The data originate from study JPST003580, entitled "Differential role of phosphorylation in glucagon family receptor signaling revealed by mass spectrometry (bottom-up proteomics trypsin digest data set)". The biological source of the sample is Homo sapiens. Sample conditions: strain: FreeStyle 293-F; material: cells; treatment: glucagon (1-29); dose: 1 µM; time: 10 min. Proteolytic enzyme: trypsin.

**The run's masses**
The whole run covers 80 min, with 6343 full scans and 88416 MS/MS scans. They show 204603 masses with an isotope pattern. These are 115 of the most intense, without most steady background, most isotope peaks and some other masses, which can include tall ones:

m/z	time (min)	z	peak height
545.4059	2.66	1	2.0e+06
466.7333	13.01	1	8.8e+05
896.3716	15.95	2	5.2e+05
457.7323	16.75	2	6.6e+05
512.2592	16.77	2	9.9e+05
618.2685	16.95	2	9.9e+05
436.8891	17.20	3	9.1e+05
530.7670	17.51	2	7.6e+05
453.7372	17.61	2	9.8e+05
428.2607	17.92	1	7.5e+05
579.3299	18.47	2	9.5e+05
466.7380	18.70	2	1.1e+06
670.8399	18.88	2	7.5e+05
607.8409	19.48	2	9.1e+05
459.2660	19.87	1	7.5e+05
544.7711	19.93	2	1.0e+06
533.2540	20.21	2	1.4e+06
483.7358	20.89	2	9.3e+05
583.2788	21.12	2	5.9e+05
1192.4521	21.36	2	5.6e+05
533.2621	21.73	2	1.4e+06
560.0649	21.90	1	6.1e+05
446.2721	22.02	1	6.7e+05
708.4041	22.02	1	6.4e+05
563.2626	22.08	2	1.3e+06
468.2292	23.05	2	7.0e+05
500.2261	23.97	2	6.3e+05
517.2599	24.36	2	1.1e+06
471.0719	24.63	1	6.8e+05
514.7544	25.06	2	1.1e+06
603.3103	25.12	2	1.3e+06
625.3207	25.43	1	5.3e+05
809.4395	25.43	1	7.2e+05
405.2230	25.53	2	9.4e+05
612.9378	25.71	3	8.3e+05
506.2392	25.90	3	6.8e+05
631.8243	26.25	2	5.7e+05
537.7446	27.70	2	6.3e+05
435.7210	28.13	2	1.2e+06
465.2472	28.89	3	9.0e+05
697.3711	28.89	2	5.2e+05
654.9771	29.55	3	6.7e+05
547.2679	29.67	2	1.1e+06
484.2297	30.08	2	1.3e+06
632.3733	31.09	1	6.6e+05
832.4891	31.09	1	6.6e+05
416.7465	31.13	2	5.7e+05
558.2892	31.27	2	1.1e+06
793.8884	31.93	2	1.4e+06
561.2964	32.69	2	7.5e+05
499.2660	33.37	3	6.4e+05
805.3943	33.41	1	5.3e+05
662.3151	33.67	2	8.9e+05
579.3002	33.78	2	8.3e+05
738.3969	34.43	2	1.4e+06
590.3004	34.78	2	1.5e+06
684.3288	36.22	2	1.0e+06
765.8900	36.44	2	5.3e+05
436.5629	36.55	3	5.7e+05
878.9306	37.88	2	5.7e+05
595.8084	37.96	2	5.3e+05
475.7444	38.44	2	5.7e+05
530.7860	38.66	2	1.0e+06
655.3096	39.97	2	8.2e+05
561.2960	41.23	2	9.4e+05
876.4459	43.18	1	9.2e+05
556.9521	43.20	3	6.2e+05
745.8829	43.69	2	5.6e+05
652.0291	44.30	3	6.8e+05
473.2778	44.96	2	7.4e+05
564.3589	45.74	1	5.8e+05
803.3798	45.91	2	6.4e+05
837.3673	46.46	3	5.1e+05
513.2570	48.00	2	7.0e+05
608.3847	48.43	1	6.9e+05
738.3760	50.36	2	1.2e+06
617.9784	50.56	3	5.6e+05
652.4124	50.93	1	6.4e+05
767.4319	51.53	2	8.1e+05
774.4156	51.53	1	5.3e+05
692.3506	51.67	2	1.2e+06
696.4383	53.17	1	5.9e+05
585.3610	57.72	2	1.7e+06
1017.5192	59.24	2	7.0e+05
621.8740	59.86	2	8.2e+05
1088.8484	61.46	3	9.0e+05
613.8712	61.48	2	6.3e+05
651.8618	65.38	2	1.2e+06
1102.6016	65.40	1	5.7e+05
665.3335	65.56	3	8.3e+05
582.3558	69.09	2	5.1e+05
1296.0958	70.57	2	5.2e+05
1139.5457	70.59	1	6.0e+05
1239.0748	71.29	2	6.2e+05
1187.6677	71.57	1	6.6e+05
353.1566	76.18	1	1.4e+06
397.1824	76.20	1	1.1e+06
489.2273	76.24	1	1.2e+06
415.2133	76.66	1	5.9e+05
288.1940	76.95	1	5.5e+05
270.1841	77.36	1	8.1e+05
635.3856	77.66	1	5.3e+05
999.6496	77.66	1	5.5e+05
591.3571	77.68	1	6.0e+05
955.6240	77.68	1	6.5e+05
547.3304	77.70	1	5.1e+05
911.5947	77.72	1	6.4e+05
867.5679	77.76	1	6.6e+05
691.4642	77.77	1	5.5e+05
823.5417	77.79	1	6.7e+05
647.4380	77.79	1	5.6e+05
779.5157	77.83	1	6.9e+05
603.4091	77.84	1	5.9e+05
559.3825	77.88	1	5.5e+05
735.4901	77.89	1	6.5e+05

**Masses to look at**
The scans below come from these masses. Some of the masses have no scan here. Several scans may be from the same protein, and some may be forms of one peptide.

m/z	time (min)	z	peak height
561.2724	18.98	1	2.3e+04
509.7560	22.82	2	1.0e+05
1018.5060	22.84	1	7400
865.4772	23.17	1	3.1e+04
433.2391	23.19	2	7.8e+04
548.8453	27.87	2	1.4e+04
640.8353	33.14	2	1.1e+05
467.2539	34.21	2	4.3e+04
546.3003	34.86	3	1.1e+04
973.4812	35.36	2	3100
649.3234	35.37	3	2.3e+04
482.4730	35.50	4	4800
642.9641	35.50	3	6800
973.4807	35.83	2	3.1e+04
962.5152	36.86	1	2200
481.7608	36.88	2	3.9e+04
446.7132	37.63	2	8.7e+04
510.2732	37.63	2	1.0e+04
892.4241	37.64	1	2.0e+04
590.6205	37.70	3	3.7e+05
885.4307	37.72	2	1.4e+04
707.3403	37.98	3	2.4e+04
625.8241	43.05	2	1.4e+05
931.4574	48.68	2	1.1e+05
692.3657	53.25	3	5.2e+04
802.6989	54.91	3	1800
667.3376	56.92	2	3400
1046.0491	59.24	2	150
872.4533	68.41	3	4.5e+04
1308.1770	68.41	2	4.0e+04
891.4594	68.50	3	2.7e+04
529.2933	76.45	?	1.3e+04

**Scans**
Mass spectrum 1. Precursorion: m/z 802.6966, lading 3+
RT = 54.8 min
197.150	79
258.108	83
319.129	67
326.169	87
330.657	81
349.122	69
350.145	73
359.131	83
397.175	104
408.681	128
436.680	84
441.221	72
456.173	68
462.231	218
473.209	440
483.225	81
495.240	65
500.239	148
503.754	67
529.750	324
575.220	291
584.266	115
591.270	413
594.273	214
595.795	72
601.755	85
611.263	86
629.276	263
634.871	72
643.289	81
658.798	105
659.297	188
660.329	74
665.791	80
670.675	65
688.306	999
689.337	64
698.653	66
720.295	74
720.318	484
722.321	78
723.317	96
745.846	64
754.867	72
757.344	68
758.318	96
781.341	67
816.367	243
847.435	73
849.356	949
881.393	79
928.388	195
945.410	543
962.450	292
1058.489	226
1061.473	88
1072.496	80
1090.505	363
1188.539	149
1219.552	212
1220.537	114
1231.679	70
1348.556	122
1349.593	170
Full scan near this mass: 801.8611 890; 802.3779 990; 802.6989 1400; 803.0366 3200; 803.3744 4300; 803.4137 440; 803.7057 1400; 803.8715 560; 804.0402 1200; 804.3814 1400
Peak identities:
- 462.231: y4
- 591.270: y5 +E
- 720.318: y6 +E
- 849.356: y7 +E
- 962.450: y8 +L
- 1090.505: y9 +Q
- 1219.552: y10 +E
- 575.220: b4
- 688.306: b5 +I
- 816.367: b6 +Q
- 945.410: b7 +E
- 1058.489: b8 +L
- 473.209: y8-NH3^2+
- 1072.496: y9-H2O
- 601.755: y10-NH3^2+
- 665.791: y11-H2O^2+
- 722.321: y12-H2O^2+
- 928.388: b7-NH3
- 258.108: int. QE
Hits:
  [+57.0215]-M[+15.9949]QQNIQELEEQLEEEESAR, probability 30%

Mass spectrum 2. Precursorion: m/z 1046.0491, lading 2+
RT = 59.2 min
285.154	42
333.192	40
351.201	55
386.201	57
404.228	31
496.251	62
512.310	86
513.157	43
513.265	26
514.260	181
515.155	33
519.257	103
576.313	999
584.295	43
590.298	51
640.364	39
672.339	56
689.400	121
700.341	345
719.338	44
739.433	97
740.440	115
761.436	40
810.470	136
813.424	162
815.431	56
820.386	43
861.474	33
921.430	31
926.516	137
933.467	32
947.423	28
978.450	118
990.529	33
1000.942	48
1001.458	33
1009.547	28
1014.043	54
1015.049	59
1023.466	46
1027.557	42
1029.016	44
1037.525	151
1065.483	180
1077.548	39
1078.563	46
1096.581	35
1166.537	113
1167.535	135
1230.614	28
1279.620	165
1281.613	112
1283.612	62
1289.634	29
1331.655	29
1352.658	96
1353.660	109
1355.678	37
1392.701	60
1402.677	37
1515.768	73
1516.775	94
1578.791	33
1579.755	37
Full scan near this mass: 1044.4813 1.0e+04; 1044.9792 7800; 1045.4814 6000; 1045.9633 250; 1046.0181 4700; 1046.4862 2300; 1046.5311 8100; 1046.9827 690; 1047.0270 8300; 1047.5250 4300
Peak identities: no assignments
Hits: no reliable match

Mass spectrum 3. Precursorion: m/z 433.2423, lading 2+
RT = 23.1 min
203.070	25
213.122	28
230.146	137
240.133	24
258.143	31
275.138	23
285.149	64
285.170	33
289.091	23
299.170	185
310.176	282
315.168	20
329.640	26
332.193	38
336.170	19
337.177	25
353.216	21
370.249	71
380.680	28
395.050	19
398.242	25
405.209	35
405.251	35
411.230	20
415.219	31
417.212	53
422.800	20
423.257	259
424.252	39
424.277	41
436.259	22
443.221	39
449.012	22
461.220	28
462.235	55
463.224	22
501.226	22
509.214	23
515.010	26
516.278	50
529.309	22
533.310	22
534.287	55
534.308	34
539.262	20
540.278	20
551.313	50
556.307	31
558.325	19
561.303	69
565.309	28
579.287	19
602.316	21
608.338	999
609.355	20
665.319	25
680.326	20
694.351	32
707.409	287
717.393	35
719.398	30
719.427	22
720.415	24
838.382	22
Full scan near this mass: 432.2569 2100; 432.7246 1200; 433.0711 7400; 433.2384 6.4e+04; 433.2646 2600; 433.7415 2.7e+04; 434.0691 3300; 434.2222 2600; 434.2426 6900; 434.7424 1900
Peak identities:
- 310.176: y2 +YK
- 423.257: y3 +L
- 551.313: y4 +Q
- 608.338: y5 +G
- 707.409: y6 +V
- 258.143: b2 +[+57.0215]-TV
- 315.168: b3 +G
- 443.221: b4 +Q
- 556.307: b5 +L
- 405.251: y3-H2O
- 533.310: y4-H2O
- 534.287: y4-NH3
- 240.133: b2-H2O
- 230.146: a2
- 299.170: int. GQL
- 405.209: int. QLY
- 462.235: int. GQLY
Hits:
  [+57.0215]-TVGQLYK, probability 90%

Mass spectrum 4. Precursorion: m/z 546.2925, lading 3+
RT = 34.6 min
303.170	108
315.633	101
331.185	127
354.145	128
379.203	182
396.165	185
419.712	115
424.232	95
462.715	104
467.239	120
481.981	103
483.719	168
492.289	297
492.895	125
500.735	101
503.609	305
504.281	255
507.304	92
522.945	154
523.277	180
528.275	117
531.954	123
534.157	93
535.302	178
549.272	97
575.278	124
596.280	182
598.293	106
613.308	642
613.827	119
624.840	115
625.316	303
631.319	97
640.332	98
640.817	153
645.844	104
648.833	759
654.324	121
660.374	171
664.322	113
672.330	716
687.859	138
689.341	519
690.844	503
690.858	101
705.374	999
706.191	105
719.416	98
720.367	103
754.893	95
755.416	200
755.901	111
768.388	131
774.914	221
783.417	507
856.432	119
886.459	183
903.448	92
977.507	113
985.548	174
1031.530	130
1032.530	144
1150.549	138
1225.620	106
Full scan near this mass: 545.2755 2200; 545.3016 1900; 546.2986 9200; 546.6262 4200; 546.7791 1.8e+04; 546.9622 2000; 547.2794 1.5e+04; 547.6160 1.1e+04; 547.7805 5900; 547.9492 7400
Peak identities:
- 660.374: y5
- 1031.530: y8 +LEE
- 1225.620: y9 +H[+57.0215]
- 613.308: y9^2+
- 648.833: y10^2+ +A
- 705.374: y11^2+ +L
- 754.893: y12^2+ +V
- 503.609: y12^3+
- 783.417: y13^2+ +G
- 719.416: b7
- 977.507: b9 +EE
- 689.341: b12^2+ +ERD
- 774.914: y13-NH3^2+
- 492.289: int. LAH[+57.0215]L
- 1032.530: y8 isotope
Hits:
  AGVLAH[+57.0215]LEEERDLK, probability 90%

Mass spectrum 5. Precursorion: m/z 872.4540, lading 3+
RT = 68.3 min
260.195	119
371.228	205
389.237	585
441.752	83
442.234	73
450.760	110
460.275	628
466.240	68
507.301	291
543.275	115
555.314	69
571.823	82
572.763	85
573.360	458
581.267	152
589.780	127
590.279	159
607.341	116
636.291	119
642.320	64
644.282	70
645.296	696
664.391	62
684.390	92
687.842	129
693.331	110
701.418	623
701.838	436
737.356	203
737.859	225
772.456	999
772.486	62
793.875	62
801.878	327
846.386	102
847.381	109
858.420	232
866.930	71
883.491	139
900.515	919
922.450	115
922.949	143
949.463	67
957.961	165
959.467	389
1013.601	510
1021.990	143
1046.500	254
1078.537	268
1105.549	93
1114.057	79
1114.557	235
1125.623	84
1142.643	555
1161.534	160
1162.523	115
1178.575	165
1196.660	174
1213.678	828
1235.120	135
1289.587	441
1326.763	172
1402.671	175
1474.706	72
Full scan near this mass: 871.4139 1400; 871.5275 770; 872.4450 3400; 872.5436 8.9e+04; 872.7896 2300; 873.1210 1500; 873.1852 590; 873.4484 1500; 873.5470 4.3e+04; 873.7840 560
Peak identities:
- 260.195: y2 +LK
- 389.237: y3 +E
- 460.275: y4 +A
- 573.360: y5 +I
- 701.418: y6 +Q
- 772.456: y7 +A
- 900.515: y8 +Q
- 450.760: y8^2+
- 1013.601: y9 +L
- 507.301: y9^2+
- 1142.643: y10 +E
- 571.823: y10^2+
- 1213.678: y11 +A
- 607.341: y11^2+
- 1326.763: y12 +I
- 371.228: b3 +KLE
- 543.275: b5 +GD
- 846.386: b8 +STD
- 959.467: b9 +L
- 1046.500: b10 +S
- 1161.534: b11 +D
- 581.267: b11^2+
- 1289.587: b12 +Q
- 645.296: b12^2+
- 1402.671: b13 +I
- 701.838: b13^2+
- 737.356: b14^2+ +A
- 801.878: b15^2+ +E
- 858.420: b16^2+ +L
- 922.450: b17^2+ +Q
- 957.961: b18^2+ +A
- 1021.990: b19^2+ +Q
- 1078.537: b20^2+ +I
- 1114.057: b21^2+ +A
- 1178.575: b22^2+ +E
- 1235.120: b23^2+ +L
- 684.390: y6-NH3
- 883.491: y8-NH3
- 441.752: y8-H2O^2+
- 1125.623: y10-NH3
- 1196.660: y11-NH3
- 1114.557: y21-NH3^2+
- 636.291: b12-H2O^2+
- 693.331: b13-NH3^2+
- 949.463: b18-NH3^2+
- 1105.549: b21-NH3^2+
- 737.859: b14^2+ isotope
- 922.949: b17^2+ isotope
Hits:
  KLEGDSTDLSDQIAELQAQIAELK, probability 99%

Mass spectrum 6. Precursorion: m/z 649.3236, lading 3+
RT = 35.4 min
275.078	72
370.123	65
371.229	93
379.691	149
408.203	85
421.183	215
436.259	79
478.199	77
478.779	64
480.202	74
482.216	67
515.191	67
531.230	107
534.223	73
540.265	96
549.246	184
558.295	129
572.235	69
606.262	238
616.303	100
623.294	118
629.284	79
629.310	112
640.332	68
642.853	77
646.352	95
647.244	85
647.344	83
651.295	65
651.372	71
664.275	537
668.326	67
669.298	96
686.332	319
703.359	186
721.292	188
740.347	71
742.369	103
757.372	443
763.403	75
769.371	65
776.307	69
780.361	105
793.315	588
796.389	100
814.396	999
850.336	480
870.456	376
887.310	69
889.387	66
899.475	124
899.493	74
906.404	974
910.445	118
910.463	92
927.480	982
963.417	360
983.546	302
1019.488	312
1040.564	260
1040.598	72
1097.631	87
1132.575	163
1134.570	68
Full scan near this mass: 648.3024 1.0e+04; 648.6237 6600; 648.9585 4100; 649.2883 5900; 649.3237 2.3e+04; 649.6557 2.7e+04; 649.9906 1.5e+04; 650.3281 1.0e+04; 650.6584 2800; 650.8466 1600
Peak identities:
- 421.183: y3 +NC[+57.0215]K
- 549.246: y4 +Q
- 664.275: y5 +D
- 793.315: y6 +E
- 906.404: y7 +L
- 1019.488: y8 +I
- 1132.575: y9 +I
- 686.332: b5
- 814.396: b6 +Q
- 927.480: b7 +I
- 1040.564: b8 +I
- 763.403: b12^2+
- 647.244: y5-NH3
- 889.387: y7-NH3
- 540.265: b4-NH3
- 668.326: b5-H2O
- 669.298: b5-NH3
- 796.389: b6-H2O
- 910.445: b7-NH3
Hits:
  [+57.0215]-KLEEEQIILEDQNC[+57.0215]K, probability 40%
  KLEE[+57.0215]EQIILEDQNC[+57.0215]K, probability 20%
  KLEEE[+57.0215]QIILEDQNC[+57.0215]K, probability 5%
Positional isomers that this scan does not fully resolve.

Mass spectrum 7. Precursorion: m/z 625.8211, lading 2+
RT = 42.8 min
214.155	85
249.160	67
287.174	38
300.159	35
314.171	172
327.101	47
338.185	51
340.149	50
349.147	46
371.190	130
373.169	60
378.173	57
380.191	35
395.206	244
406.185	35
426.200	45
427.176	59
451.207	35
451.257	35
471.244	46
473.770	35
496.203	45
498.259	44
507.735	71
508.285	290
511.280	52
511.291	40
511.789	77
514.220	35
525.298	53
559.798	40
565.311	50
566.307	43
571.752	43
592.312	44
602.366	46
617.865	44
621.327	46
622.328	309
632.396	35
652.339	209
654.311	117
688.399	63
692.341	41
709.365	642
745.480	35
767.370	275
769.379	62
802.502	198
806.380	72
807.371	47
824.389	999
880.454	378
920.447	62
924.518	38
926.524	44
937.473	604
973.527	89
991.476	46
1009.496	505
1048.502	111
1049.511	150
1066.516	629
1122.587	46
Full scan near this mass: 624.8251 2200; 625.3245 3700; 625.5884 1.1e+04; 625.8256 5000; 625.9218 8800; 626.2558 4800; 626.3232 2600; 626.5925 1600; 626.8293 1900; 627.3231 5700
Peak identities: no assignments
Hits: no reliable match

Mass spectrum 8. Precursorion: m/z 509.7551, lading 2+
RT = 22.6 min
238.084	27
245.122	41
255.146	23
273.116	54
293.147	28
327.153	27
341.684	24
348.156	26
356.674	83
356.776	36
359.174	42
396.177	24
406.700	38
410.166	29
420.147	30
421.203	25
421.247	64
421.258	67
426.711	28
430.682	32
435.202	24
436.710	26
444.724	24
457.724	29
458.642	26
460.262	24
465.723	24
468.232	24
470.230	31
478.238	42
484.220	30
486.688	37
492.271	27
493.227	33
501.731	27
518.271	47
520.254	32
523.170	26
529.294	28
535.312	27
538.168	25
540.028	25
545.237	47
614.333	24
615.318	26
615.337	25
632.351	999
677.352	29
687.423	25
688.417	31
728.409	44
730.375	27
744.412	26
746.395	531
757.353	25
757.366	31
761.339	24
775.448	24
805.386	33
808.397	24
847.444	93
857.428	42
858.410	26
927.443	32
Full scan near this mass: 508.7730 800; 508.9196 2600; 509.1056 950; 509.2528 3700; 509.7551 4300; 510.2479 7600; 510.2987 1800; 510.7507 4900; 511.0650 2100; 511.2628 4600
Peak identities:
- 421.258: y3 +FVR
- 632.351: y5 +PN
- 746.395: y6 +N
- 847.444: y7 +T
- 273.116: b2 +[+57.0215]-NT
- 484.220: b4 +NP
- 518.271: y4-NH3
- 615.318: y5-NH3
- 245.122: a2
- 359.174: a3
Hits:
  [+57.0215]-NTNPNFVR, probability 90%

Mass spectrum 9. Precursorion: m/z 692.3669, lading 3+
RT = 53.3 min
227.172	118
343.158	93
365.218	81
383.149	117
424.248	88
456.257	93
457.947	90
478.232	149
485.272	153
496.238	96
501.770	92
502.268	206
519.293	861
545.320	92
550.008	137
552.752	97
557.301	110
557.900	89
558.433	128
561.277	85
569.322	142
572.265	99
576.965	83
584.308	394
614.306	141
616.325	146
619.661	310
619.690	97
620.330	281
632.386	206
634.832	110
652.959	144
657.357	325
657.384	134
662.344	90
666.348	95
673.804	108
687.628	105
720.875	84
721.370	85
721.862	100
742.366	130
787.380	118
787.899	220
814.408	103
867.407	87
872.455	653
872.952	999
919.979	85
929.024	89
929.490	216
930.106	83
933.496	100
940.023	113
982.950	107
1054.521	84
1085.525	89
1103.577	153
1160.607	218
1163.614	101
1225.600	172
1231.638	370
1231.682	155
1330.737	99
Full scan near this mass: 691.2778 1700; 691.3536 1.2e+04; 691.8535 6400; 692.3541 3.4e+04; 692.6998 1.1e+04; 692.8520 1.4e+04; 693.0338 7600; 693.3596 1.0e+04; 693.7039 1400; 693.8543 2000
Peak identities:
- 365.218: y3 +AFK
- 519.293: y5 +PG
- 632.386: y6 +L
- 933.496: y9 +ETA
- 569.322: b5
- 502.268: y5-NH3
- 501.770: y10-H2O^2+
Hits:
  [+57.0215]-IIGLDQVAGMSETALPGAFK, probability 40%

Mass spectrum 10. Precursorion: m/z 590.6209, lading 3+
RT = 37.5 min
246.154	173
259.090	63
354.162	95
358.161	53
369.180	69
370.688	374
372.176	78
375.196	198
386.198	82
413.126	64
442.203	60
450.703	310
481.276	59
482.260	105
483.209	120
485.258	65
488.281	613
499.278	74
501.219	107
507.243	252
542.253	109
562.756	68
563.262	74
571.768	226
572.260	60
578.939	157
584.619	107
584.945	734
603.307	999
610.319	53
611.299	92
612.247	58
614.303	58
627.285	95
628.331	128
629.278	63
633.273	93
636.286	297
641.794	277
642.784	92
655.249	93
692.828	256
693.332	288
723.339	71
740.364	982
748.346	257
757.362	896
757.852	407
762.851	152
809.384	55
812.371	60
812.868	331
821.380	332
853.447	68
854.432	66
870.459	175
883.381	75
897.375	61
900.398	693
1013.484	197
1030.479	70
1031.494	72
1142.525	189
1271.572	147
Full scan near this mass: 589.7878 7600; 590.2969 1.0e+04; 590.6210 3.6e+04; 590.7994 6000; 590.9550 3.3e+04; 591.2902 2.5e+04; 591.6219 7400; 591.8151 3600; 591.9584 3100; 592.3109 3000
Peak identities:
- 246.154: y2 +AR
- 375.196: y3 +E
- 488.281: y4 +L
- 603.307: y5 +D
- 740.364: y6 +H
- 370.688: y6^2+
- 900.398: y7 +C[+57.0215]
- 450.703: y7^2+
- 1013.484: y8 +I
- 507.243: y8^2+
- 1142.525: y9 +E
- 571.768: y9^2+
- 1271.572: y10 +E
- 636.286: y10^2+
- 692.828: y11^2+ +L
- 821.380: y13^2+ +QE
- 386.198: b3 +KQE
- 499.278: b4 +L
- 628.331: b5 +E
- 757.362: b6 +E
- 870.459: b7 +I
- 1030.479: b8 +C[+57.0215]
- 641.794: b10^2+ +HD
- 762.851: b12^2+ +LE
- 723.339: y6-NH3
- 883.381: y7-NH3
- 562.756: y9-H2O^2+
- 563.262: y9-NH3^2+
- 627.285: y10-H2O^2+
- 748.346: y12-H2O^2+
- 812.371: y13-H2O^2+
- 812.868: y13-NH3^2+
- 369.180: b3-NH3
- 481.276: b4-H2O
- 482.260: b4-NH3
- 610.319: b5-H2O
- 611.299: b5-NH3
- 633.273: b10-NH3^2+
- 584.619: parent-H2O^3+
- 584.945: parent-NH3^3+
- 259.090: int. EE
- 354.162: int. ELE-H2O
- 358.161: int. DLE
- 372.176: int. ELE
- 413.126: int. C[+57.0215]HD
- 485.258: int. LEEI
- 501.219: int. ELEE
- 693.332: y11^2+ isotope
Hits:
  KQELEEIC[+57.0215]HDLEAR, probability 99%

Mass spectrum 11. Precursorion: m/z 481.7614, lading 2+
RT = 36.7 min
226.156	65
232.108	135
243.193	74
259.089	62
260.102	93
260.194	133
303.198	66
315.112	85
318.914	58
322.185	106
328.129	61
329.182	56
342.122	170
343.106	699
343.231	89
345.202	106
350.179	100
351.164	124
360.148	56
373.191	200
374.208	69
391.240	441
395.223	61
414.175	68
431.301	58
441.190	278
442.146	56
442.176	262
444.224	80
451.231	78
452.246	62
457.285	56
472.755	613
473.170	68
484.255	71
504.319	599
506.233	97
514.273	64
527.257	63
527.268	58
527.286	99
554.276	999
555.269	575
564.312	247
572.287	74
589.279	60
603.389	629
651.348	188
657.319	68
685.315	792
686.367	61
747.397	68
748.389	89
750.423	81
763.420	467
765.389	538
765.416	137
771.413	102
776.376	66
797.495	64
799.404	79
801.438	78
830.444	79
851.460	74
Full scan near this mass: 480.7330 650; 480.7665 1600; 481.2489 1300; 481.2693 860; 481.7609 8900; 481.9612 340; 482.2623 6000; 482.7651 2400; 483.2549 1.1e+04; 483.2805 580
Peak identities:
- 260.194: y2 +IK
- 391.240: y3 +M
- 504.319: y4 +L
- 603.389: y5 +V
- 763.420: y6 +C[+57.0215]
- 572.287: b5
- 374.208: y3-NH3
- 342.122: b3-H2O
- 343.106: b3-NH3
- 441.190: b4-H2O
- 442.176: b4-NH3
- 554.276: b5-H2O
- 555.269: b5-NH3
- 685.315: b6-H2O
- 472.755: parent-H2O^2+
- 373.191: int. C[+57.0215]VL
- 444.224: int. AC[+57.0215]VL
- 457.285: int. VLMI
Hits:
  QAC[+57.0215]VLMIK, probability 99%

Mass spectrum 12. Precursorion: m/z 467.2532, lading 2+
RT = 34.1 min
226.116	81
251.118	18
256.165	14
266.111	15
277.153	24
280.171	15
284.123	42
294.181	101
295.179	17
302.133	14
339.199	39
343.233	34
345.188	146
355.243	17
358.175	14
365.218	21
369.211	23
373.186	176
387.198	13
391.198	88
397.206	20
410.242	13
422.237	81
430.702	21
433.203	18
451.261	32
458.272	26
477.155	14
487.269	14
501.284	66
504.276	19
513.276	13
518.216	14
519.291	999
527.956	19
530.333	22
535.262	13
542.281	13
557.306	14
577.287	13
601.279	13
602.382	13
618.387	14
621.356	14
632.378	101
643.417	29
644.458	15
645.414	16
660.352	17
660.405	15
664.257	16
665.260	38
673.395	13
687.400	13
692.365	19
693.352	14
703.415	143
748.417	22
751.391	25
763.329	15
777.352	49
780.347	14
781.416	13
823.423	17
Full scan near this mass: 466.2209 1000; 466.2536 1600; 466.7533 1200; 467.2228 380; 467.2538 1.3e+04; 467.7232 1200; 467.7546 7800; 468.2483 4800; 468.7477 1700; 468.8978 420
Peak identities:
- 294.181: y2 +FK
- 365.218: y3 +A
- 422.237: y4 +G
- 519.291: y5 +P
- 632.378: y6 +L
- 703.415: y7 +A
- 302.133: b3 +ETA
- 277.153: y2-NH3
- 284.123: b3-H2O
- 397.206: b4-H2O
- 339.199: int. ALPG
- 373.186: int. PGAF
Hits:
  ETALPGAFK, probability 99%

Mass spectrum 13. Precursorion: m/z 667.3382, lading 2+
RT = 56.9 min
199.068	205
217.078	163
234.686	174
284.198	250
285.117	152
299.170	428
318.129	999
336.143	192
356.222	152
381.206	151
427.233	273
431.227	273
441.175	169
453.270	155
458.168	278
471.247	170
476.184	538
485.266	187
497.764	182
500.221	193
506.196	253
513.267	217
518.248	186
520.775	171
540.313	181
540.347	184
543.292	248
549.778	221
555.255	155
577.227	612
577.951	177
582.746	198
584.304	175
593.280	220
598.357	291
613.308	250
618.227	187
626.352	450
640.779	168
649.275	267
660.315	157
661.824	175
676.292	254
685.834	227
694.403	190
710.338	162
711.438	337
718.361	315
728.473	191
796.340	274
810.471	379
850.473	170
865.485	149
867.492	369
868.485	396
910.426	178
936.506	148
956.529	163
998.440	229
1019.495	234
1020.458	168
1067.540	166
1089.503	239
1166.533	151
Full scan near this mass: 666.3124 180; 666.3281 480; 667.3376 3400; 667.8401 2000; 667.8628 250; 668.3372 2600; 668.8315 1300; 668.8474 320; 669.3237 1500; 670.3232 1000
Peak identities:
- 336.143: y3 +SET
- 284.198: b3 +IIG
- 810.471: b8
- 867.492: b9 +G
- 318.129: y3-H2O
- 506.196: y5-H2O
- 577.227: y6-H2O
- 676.292: y7-H2O
- 1089.503: y11-H2O
- 850.473: b9-NH3
- 1067.540: b11-H2O
- 299.170: int. QVA
Hits:
  IIGLDQVAGMSET, probability 60%

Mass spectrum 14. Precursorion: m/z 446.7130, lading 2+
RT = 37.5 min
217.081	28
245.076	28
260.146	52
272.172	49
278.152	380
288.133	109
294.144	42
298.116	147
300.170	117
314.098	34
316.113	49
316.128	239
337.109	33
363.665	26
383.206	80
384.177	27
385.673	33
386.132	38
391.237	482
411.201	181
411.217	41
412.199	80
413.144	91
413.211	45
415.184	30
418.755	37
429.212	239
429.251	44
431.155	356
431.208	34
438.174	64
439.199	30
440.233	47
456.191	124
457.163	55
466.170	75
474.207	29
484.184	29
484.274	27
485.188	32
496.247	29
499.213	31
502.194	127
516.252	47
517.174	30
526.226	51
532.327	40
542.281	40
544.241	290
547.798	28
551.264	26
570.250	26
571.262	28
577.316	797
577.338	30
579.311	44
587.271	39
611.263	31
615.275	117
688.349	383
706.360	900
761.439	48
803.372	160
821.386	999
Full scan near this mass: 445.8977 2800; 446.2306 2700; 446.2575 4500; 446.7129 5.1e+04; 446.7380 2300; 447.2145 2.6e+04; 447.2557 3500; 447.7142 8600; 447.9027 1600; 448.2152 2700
Peak identities:
- 278.152: y2 +MK
- 391.237: y3 +L
- 577.316: y4 +W
- 706.360: y5 +E
- 821.386: y6 +D
- 411.201: y6^2+
- 316.113: b3 +ADE
- 502.194: b4 +W
- 615.275: b5 +L
- 688.349: y5-H2O
- 803.372: y6-H2O
- 484.184: b4-H2O
- 217.081: int. DE-CO
- 245.076: int. DE
- 288.133: int. EW-CO
- 298.116: int. EW-H2O
- 300.170: int. WL
- 316.128: int. EW
- 413.144: int. DEW-H2O
- 429.212: int. EWL
- 431.155: int. DEW
- 431.208: int. WLM
- 544.241: int. DEWL
Hits:
  ADEWLMK, probability 99%

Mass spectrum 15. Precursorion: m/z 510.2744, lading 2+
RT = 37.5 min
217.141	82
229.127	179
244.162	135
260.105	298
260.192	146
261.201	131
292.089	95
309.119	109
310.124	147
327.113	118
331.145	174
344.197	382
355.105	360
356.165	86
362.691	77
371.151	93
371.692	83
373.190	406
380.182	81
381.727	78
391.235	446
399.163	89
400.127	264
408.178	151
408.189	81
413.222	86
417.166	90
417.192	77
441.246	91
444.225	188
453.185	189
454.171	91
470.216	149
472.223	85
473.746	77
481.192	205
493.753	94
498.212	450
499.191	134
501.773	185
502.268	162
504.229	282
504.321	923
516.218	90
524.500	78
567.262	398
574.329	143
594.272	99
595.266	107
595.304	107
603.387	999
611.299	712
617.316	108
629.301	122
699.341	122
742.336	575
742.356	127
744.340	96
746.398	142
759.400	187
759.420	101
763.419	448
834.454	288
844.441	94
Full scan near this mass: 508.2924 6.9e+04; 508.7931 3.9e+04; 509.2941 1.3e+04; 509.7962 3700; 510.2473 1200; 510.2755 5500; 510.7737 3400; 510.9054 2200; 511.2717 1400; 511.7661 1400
Peak identities:
- 260.192: y2 +IK
- 391.235: y3 +M
- 504.321: y4 +L
- 603.387: y5 +V
- 763.419: y6 +C[+57.0215]
- 834.454: y7 +A
- 516.218: b4
- 629.301: b5 +L
- 746.398: y6-NH3
- 400.127: b3-NH3
- 498.212: b4-H2O
- 499.191: b4-NH3
- 611.299: b5-H2O
- 742.336: b6-H2O
- 229.127: a2
- 260.105: int. C[+57.0215]V
- 344.197: int. VLM
- 373.190: int. C[+57.0215]VL
- 444.225: int. AC[+57.0215]VL
- 504.229: int. C[+57.0215]VLM
Hits:
  [+57.0215]-QAC[+57.0215]VLMIK, probability 50%

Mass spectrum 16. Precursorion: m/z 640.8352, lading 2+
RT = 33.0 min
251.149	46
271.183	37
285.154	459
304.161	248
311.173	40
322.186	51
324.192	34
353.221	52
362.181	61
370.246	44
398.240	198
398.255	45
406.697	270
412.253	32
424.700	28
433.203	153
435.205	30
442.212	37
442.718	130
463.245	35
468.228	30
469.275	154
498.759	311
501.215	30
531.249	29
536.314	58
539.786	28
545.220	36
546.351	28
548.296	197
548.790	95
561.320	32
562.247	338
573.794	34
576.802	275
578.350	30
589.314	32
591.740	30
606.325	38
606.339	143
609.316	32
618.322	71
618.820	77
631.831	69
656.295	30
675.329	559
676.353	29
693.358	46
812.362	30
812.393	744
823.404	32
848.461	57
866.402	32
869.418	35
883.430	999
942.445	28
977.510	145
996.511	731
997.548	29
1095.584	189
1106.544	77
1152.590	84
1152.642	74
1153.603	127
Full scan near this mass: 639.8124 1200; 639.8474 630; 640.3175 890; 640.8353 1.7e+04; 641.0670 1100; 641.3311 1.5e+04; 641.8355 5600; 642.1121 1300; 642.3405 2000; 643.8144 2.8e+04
Relative to scan 4, the neutral mass is about 356.20 Da lighter. Shared peaks include scan 4's b9. Moved by the same mass, divided by the ion's charge: that scan's y8 to 675.329 (y5 here), y12^2+ to 576.802 (y10^2+ here).
Peak identities:
- 304.161: y2 +ER
- 433.203: y3 +E
- 562.247: y4 +E
- 675.329: y5 +L
- 812.393: y6 +H
- 406.697: y6^2+
- 883.430: y7 +A
- 442.212: y7^2+
- 996.511: y8 +L
- 498.759: y8^2+
- 1095.584: y9 +V
- 548.296: y9^2+
- 1152.590: y10 +G
- 576.802: y10^2+
- 285.154: b3 +[+57.0215]-AGV
- 398.240: b4 +L
- 469.275: b5 +A
- 606.339: b6 +H
- 848.461: b8 +LE
- 977.510: b9 +E
- 1106.544: b10 +E
- 545.220: y4-NH3
- 866.402: y7-NH3
- 370.246: a4
- 631.831: parent-H2O^2+
- 251.149: int. HL
- 322.186: int. LAH
- 501.215: int. LEEE
Hits:
  [+57.0215]-AGVLAHLEEER, probability 90%

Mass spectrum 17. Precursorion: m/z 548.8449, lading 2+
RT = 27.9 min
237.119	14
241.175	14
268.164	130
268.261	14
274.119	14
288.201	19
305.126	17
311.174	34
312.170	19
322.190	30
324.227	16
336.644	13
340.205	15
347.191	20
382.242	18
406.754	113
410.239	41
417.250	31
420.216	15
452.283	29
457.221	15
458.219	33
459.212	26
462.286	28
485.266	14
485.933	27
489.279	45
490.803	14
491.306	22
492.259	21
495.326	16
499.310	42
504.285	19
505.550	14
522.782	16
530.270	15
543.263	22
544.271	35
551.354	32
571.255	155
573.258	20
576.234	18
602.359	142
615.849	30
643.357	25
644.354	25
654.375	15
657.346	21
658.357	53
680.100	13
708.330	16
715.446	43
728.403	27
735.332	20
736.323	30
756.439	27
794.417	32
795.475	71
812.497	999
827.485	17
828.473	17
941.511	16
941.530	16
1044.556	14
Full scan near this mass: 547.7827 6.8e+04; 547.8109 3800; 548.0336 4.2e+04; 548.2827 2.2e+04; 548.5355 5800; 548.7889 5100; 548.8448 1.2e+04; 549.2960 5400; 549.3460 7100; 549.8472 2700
Peak identities:
- 489.279: y4
- 602.359: y5 +L
- 715.446: y6 +L
- 812.497: y7 +P
- 406.754: y7^2+
- 499.310: y8^2+ +K[+57.0215]
- 382.242: b3 +VK[+57.0215]P
- 495.326: b4 +L
- 795.475: y7-NH3
- 490.803: y8-NH3^2+
- 268.164: b2-NH3
- 324.227: int. PLL
- 452.283: int. PLLQ
- 551.354: int. PLLQV
Hits:
  VK[+57.0215]PLLQVSR, probability 70%
  [+57.0215]-VKPLLQVSR, probability 15%
Positional isomers that this scan does not fully resolve.

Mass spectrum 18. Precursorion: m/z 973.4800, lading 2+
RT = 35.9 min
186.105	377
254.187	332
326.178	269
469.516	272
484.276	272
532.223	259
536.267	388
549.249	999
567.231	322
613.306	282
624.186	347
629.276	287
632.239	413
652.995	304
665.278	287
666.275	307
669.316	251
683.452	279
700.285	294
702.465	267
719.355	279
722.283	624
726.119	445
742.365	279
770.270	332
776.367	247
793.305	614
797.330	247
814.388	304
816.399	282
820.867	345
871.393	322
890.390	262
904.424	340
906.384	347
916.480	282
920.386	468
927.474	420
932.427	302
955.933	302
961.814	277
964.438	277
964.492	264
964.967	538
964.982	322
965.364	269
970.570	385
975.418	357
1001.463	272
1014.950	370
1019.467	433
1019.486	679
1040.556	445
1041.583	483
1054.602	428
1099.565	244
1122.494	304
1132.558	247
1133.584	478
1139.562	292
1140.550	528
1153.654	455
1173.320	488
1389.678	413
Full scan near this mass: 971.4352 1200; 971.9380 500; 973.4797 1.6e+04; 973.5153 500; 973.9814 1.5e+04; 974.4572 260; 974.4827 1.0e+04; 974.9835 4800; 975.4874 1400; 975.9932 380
Peak identities: no assignments
Hits: no reliable match

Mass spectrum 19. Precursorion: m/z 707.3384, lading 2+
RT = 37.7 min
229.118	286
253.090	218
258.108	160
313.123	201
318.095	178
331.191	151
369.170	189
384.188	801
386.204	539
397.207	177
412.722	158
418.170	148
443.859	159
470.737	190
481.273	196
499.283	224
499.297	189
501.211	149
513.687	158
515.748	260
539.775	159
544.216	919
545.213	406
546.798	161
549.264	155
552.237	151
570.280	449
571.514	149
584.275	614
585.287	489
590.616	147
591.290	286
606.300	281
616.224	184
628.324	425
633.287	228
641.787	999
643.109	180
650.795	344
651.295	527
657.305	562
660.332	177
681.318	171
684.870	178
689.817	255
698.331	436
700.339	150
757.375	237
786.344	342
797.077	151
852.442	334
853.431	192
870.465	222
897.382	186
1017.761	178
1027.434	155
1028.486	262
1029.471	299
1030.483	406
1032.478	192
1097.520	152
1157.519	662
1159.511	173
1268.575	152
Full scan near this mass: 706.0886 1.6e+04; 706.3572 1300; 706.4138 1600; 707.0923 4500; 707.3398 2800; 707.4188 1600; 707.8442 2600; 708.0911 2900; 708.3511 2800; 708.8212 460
Relative to scan 10, the neutral mass is about 356.18 Da lighter. Recurring here: scan 10's b3, b4, b5, b6, b7, b8 and b10^2+. Moved by the same mass: that scan's y6 to 384.188 (y3 here), y7 to 544.216 (y4 here), y8 to 657.305 (y5 here), y9 to 786.344 (y6 here).
Peak identities:
- 384.188: y3 +HDL
- 544.216: y4 +C[+57.0215]
- 657.305: y5 +I
- 786.344: y6 +E
- 1028.486: y8 +LE
- 1157.519: y9 +E
- 386.204: b3 +KQE
- 499.283: b4 +L
- 628.324: b5 +E
- 757.375: b6 +E
- 870.465: b7 +I
- 1030.483: b8 +C[+57.0215]
- 515.748: b8^2+
- 584.275: b9^2+ +H
- 641.787: b10^2+ +D
- 229.118: y2-H2O
- 897.382: y7-H2O
- 369.170: b3-NH3
- 481.273: b4-H2O
- 852.442: b7-H2O
- 853.431: b7-NH3
- 633.287: b10-NH3^2+
- 698.331: parent-H2O^2+
- 258.108: int. QE
Hits:
  KQELEEIC[+57.0215]HDL, probability 99%

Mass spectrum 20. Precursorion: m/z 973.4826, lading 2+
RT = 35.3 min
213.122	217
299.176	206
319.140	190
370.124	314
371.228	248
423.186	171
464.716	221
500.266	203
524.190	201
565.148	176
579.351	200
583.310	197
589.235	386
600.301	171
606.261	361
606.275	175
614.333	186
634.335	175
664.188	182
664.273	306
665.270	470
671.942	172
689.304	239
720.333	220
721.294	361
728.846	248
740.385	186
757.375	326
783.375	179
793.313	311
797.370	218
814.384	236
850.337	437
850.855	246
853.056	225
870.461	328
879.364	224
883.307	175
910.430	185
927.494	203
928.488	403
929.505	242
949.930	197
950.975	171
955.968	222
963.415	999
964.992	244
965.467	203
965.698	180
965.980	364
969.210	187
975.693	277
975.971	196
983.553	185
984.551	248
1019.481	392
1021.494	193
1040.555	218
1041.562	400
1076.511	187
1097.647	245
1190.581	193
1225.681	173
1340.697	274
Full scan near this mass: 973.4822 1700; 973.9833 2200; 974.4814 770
Peak identities: no assignments
Hits: unidentified

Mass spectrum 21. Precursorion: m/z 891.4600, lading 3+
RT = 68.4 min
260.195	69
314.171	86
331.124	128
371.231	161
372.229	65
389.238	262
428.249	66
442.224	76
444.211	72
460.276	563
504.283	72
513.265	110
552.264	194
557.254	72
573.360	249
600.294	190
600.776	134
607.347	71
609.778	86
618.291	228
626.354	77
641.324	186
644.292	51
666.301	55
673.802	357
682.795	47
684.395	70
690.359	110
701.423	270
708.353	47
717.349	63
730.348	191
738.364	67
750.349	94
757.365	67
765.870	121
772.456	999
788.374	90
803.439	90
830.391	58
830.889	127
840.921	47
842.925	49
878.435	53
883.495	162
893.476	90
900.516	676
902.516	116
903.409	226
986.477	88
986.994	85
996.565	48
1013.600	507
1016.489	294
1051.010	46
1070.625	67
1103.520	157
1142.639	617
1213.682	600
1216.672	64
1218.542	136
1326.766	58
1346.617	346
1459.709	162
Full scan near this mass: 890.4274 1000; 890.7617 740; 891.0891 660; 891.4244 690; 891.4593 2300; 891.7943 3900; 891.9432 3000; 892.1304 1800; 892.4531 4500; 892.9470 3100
Peak identities:
- 260.195: y2 +LK
- 389.238: y3 +E
- 460.276: y4 +A
- 573.360: y5 +I
- 701.423: y6 +Q
- 772.456: y7 +A
- 900.516: y8 +Q
- 1013.600: y9 +L
- 1142.639: y10 +E
- 1213.682: y11 +A
- 607.347: y11^2+
- 1326.766: y12 +I
- 428.249: b3 +[+57.0215]-KLE
- 600.294: b5 +GD
- 788.374: b7 +ST
- 903.409: b8 +D
- 1016.489: b9 +L
- 1103.520: b10 +S
- 552.264: b10^2+
- 1218.542: b11 +D
- 609.778: b11^2+
- 1346.617: b12 +Q
- 673.802: b12^2+
- 1459.709: b13 +I
- 730.348: b13^2+
- 765.870: b14^2+ +A
- 830.391: b15^2+ +E
- 986.477: b18^2+ +LQA
- 371.231: y3-H2O
- 684.395: y6-NH3
- 883.495: y8-NH3
- 996.565: y9-NH3
- 600.776: b11-H2O^2+
- 757.365: b14-NH3^2+
- 878.435: b16-NH3^2+
- 314.171: int. IAE
- 331.124: int. SDQ
- 444.211: int. LSDQ
Hits:
  [+57.0215]-KLEGDSTDLSDQIAELQAQIAELK, probability 30%
  KLE[+57.0215]GDSTDLSDQIAELQAQIAELK, probability 15%
  KLEGD[+57.0215]STDLSDQIAELQAQIAELK, probability 15%
  K[+57.0215]LEGDSTDLSDQIAELQAQIAELK, probability 5%
Positional isomers that this scan does not fully resolve.

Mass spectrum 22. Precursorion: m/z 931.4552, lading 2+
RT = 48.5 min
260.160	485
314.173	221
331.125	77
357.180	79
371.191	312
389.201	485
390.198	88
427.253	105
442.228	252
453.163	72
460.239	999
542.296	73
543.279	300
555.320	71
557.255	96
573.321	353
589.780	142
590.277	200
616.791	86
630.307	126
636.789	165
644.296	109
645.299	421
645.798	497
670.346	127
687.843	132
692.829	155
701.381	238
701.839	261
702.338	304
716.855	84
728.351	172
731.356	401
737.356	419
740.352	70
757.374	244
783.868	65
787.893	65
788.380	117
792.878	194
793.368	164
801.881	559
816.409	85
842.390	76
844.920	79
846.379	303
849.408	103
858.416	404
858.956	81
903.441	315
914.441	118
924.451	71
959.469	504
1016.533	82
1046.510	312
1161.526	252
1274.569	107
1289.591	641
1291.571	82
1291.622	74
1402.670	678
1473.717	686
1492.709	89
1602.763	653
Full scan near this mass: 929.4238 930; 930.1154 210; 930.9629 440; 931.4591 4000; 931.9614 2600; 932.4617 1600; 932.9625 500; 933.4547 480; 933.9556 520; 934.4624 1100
Relative to scan 5, the neutral mass is about 753.44 Da lighter. Shared peaks include scan 5's b11, b12, b12^2+, b13, b13^2+, b14^2+, b15^2+ and b16^2+. Shifted by that mass: that scan's y9 to 260.160 (y2 here), y10 to 389.201 (y3 here), y11 to 460.239 (y4 here), y12 to 573.321 (y5 here).
Peak identities:
- 260.160: y2 +LQ
- 389.201: y3 +E
- 460.239: y4 +A
- 573.321: y5 +I
- 701.381: y6 +Q
- 816.409: y7 +D
- 903.441: y8 +S
- 1016.533: y9 +L
- 543.279: b5
- 630.307: b6 +S
- 731.356: b7 +T
- 846.379: b8 +D
- 959.469: b9 +L
- 1046.510: b10 +S
- 1161.526: b11 +D
- 1289.591: b12 +Q
- 645.299: b12^2+
- 1402.670: b13 +I
- 701.839: b13^2+
- 1473.717: b14 +A
- 737.356: b14^2+
- 1602.763: b15 +E
- 801.881: b15^2+
- 858.416: b16^2+ +L
- 371.191: y3-H2O
- 442.228: y4-H2O
- 555.320: y5-H2O
- 636.789: b12-NH3^2+
- 692.829: b13-H2O^2+
- 728.351: b14-H2O^2+
- 792.878: b15-H2O^2+
- 793.368: b15-NH3^2+
- 849.408: b16-H2O^2+
- 314.173: int. IAE
- 331.125: int. SDQ
- 357.180: int. DQI
- 427.253: int. IAEL
- 645.798: b12^2+ isotope
- 702.338: b13^2+ isotope
Hits:
  KLEGDSTDLSDQIAELQ, probability 99%

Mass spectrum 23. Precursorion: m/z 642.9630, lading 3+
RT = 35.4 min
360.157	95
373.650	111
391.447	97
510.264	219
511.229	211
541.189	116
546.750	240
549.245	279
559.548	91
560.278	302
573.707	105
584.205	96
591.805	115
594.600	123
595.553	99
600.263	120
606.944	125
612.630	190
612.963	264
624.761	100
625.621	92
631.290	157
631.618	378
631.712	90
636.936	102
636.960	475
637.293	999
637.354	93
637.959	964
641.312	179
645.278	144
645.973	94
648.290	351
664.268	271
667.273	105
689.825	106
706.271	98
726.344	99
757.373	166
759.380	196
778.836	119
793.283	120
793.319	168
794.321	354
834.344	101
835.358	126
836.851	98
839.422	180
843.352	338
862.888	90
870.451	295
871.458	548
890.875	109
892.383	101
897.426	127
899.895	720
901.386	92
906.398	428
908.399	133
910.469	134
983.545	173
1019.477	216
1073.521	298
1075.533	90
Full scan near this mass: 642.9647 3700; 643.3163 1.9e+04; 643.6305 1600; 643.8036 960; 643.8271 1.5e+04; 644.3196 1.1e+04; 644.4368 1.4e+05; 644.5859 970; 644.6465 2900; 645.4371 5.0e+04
Peak identities:
- 549.245: y4
- 664.268: y5 +D
- 793.319: y6 +E
- 906.398: y7 +L
- 1019.477: y8 +I
- 778.836: y12^2+
- 843.352: y13^2+ +E
- 899.895: y14^2+ +L
- 600.263: y14^3+
- 667.273: b5
- 908.399: b7 +QI
- 689.825: b11^2+
- 890.875: b14^2+ +QNC[+57.0215]
- 834.344: y13-H2O^2+
- 636.960: parent-H2O^3+
- 637.293: parent-NH3^3+
Hits:
  KLEEEQIILEDQNC[+57.0215]K, carrying a calcium ion in place of two protons (+37.947 Da) at an undetermined site, probability 90%

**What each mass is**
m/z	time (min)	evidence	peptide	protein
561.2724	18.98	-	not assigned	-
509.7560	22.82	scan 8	[+57.0215]-NTNPNFVR	MYH9 (or a close relative)
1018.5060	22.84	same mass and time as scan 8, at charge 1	[+57.0215]-NTNPNFVR	MYH9 (or a close relative)
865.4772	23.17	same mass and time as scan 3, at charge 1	[+57.0215]-TVGQLYK	MYH9 (or a close relative)
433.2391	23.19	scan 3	[+57.0215]-TVGQLYK	MYH9 (or a close relative)
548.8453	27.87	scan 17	VK[+57.0215]PLLQVSR (site uncertain)	MYH9
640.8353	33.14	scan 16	[+57.0215]-AGVLAHLEEER	MYH9 (or a close relative)
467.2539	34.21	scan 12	ETALPGAFK	MYH9
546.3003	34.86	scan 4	AGVLAH[+57.0215]LEEERDLK	MYH9 (or a close relative)
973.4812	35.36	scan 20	not assigned	-
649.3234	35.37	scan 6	[+57.0215]-KLEEEQIILEDQNC[+57.0215]K (only a guess)	MYH9, if the peptide is right
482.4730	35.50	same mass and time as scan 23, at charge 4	KLEEEQIILEDQNC[+57.0215]K with a calcium ion in place of two protons (+37.947 Da); the site is not settled	MYH9
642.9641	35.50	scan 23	KLEEEQIILEDQNC[+57.0215]K + a calcium ion in place of two protons (+37.947 Da) (site open)	MYH9
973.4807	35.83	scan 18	not assigned	-
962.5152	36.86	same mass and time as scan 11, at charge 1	QAC[+57.0215]VLMIK	MYH9
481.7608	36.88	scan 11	QAC[+57.0215]VLMIK	MYH9
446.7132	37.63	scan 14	ADEWLMK	MYH9 (or a close relative)
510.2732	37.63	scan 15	[+57.0215]-QAC[+57.0215]VLMIK (only a guess)	MYH9, if the peptide is right
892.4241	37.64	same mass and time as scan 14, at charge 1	ADEWLMK	MYH9 (or a close relative)
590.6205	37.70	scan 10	KQELEEIC[+57.0215]HDLEAR	MYH9
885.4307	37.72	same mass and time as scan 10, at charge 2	KQELEEIC[+57.0215]HDLEAR	MYH9
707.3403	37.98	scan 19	KQELEEIC[+57.0215]HDL	MYH9
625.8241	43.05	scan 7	not assigned	-
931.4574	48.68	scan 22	KLEGDSTDLSDQIAELQ	MYH9
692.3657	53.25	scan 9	[+57.0215]-IIGLDQVAGMSETALPGAFK (only a guess)	MYH9, if the peptide is right
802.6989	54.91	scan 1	[+57.0215]-M[+15.9949]QQNIQELEEQLEEEESAR (only a guess)	MYH9, if the peptide is right
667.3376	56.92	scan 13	IIGLDQVAGMSET (uncertain)	MYH9, if the peptide is right
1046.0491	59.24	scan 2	not assigned	-
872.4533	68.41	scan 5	KLEGDSTDLSDQIAELQAQIAELK	MYH9
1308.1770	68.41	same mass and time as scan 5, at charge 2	KLEGDSTDLSDQIAELQAQIAELK	MYH9
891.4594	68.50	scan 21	[+57.0215]-KLEGDSTDLSDQIAELQAQIAELK (only a guess)	MYH9, if the peptide is right
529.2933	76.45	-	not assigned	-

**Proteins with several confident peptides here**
- Scans 3, 4, 5, 8, 10, 11, 12, 14, 16, 17, 19, 22 and 23: 13 peptides of Myosin-9 (MYH9, P35579). These scans cover residues 581-587, 629-637, 645-651, 663-670, 738-745, 765-778, 834-842, 910-923, 975-989 and 1052-1075 of its 1960 residues. 5 of the peptides could also come from a close relative. Scans 1, 6, 9, 13, 15 and 21 may belong here too.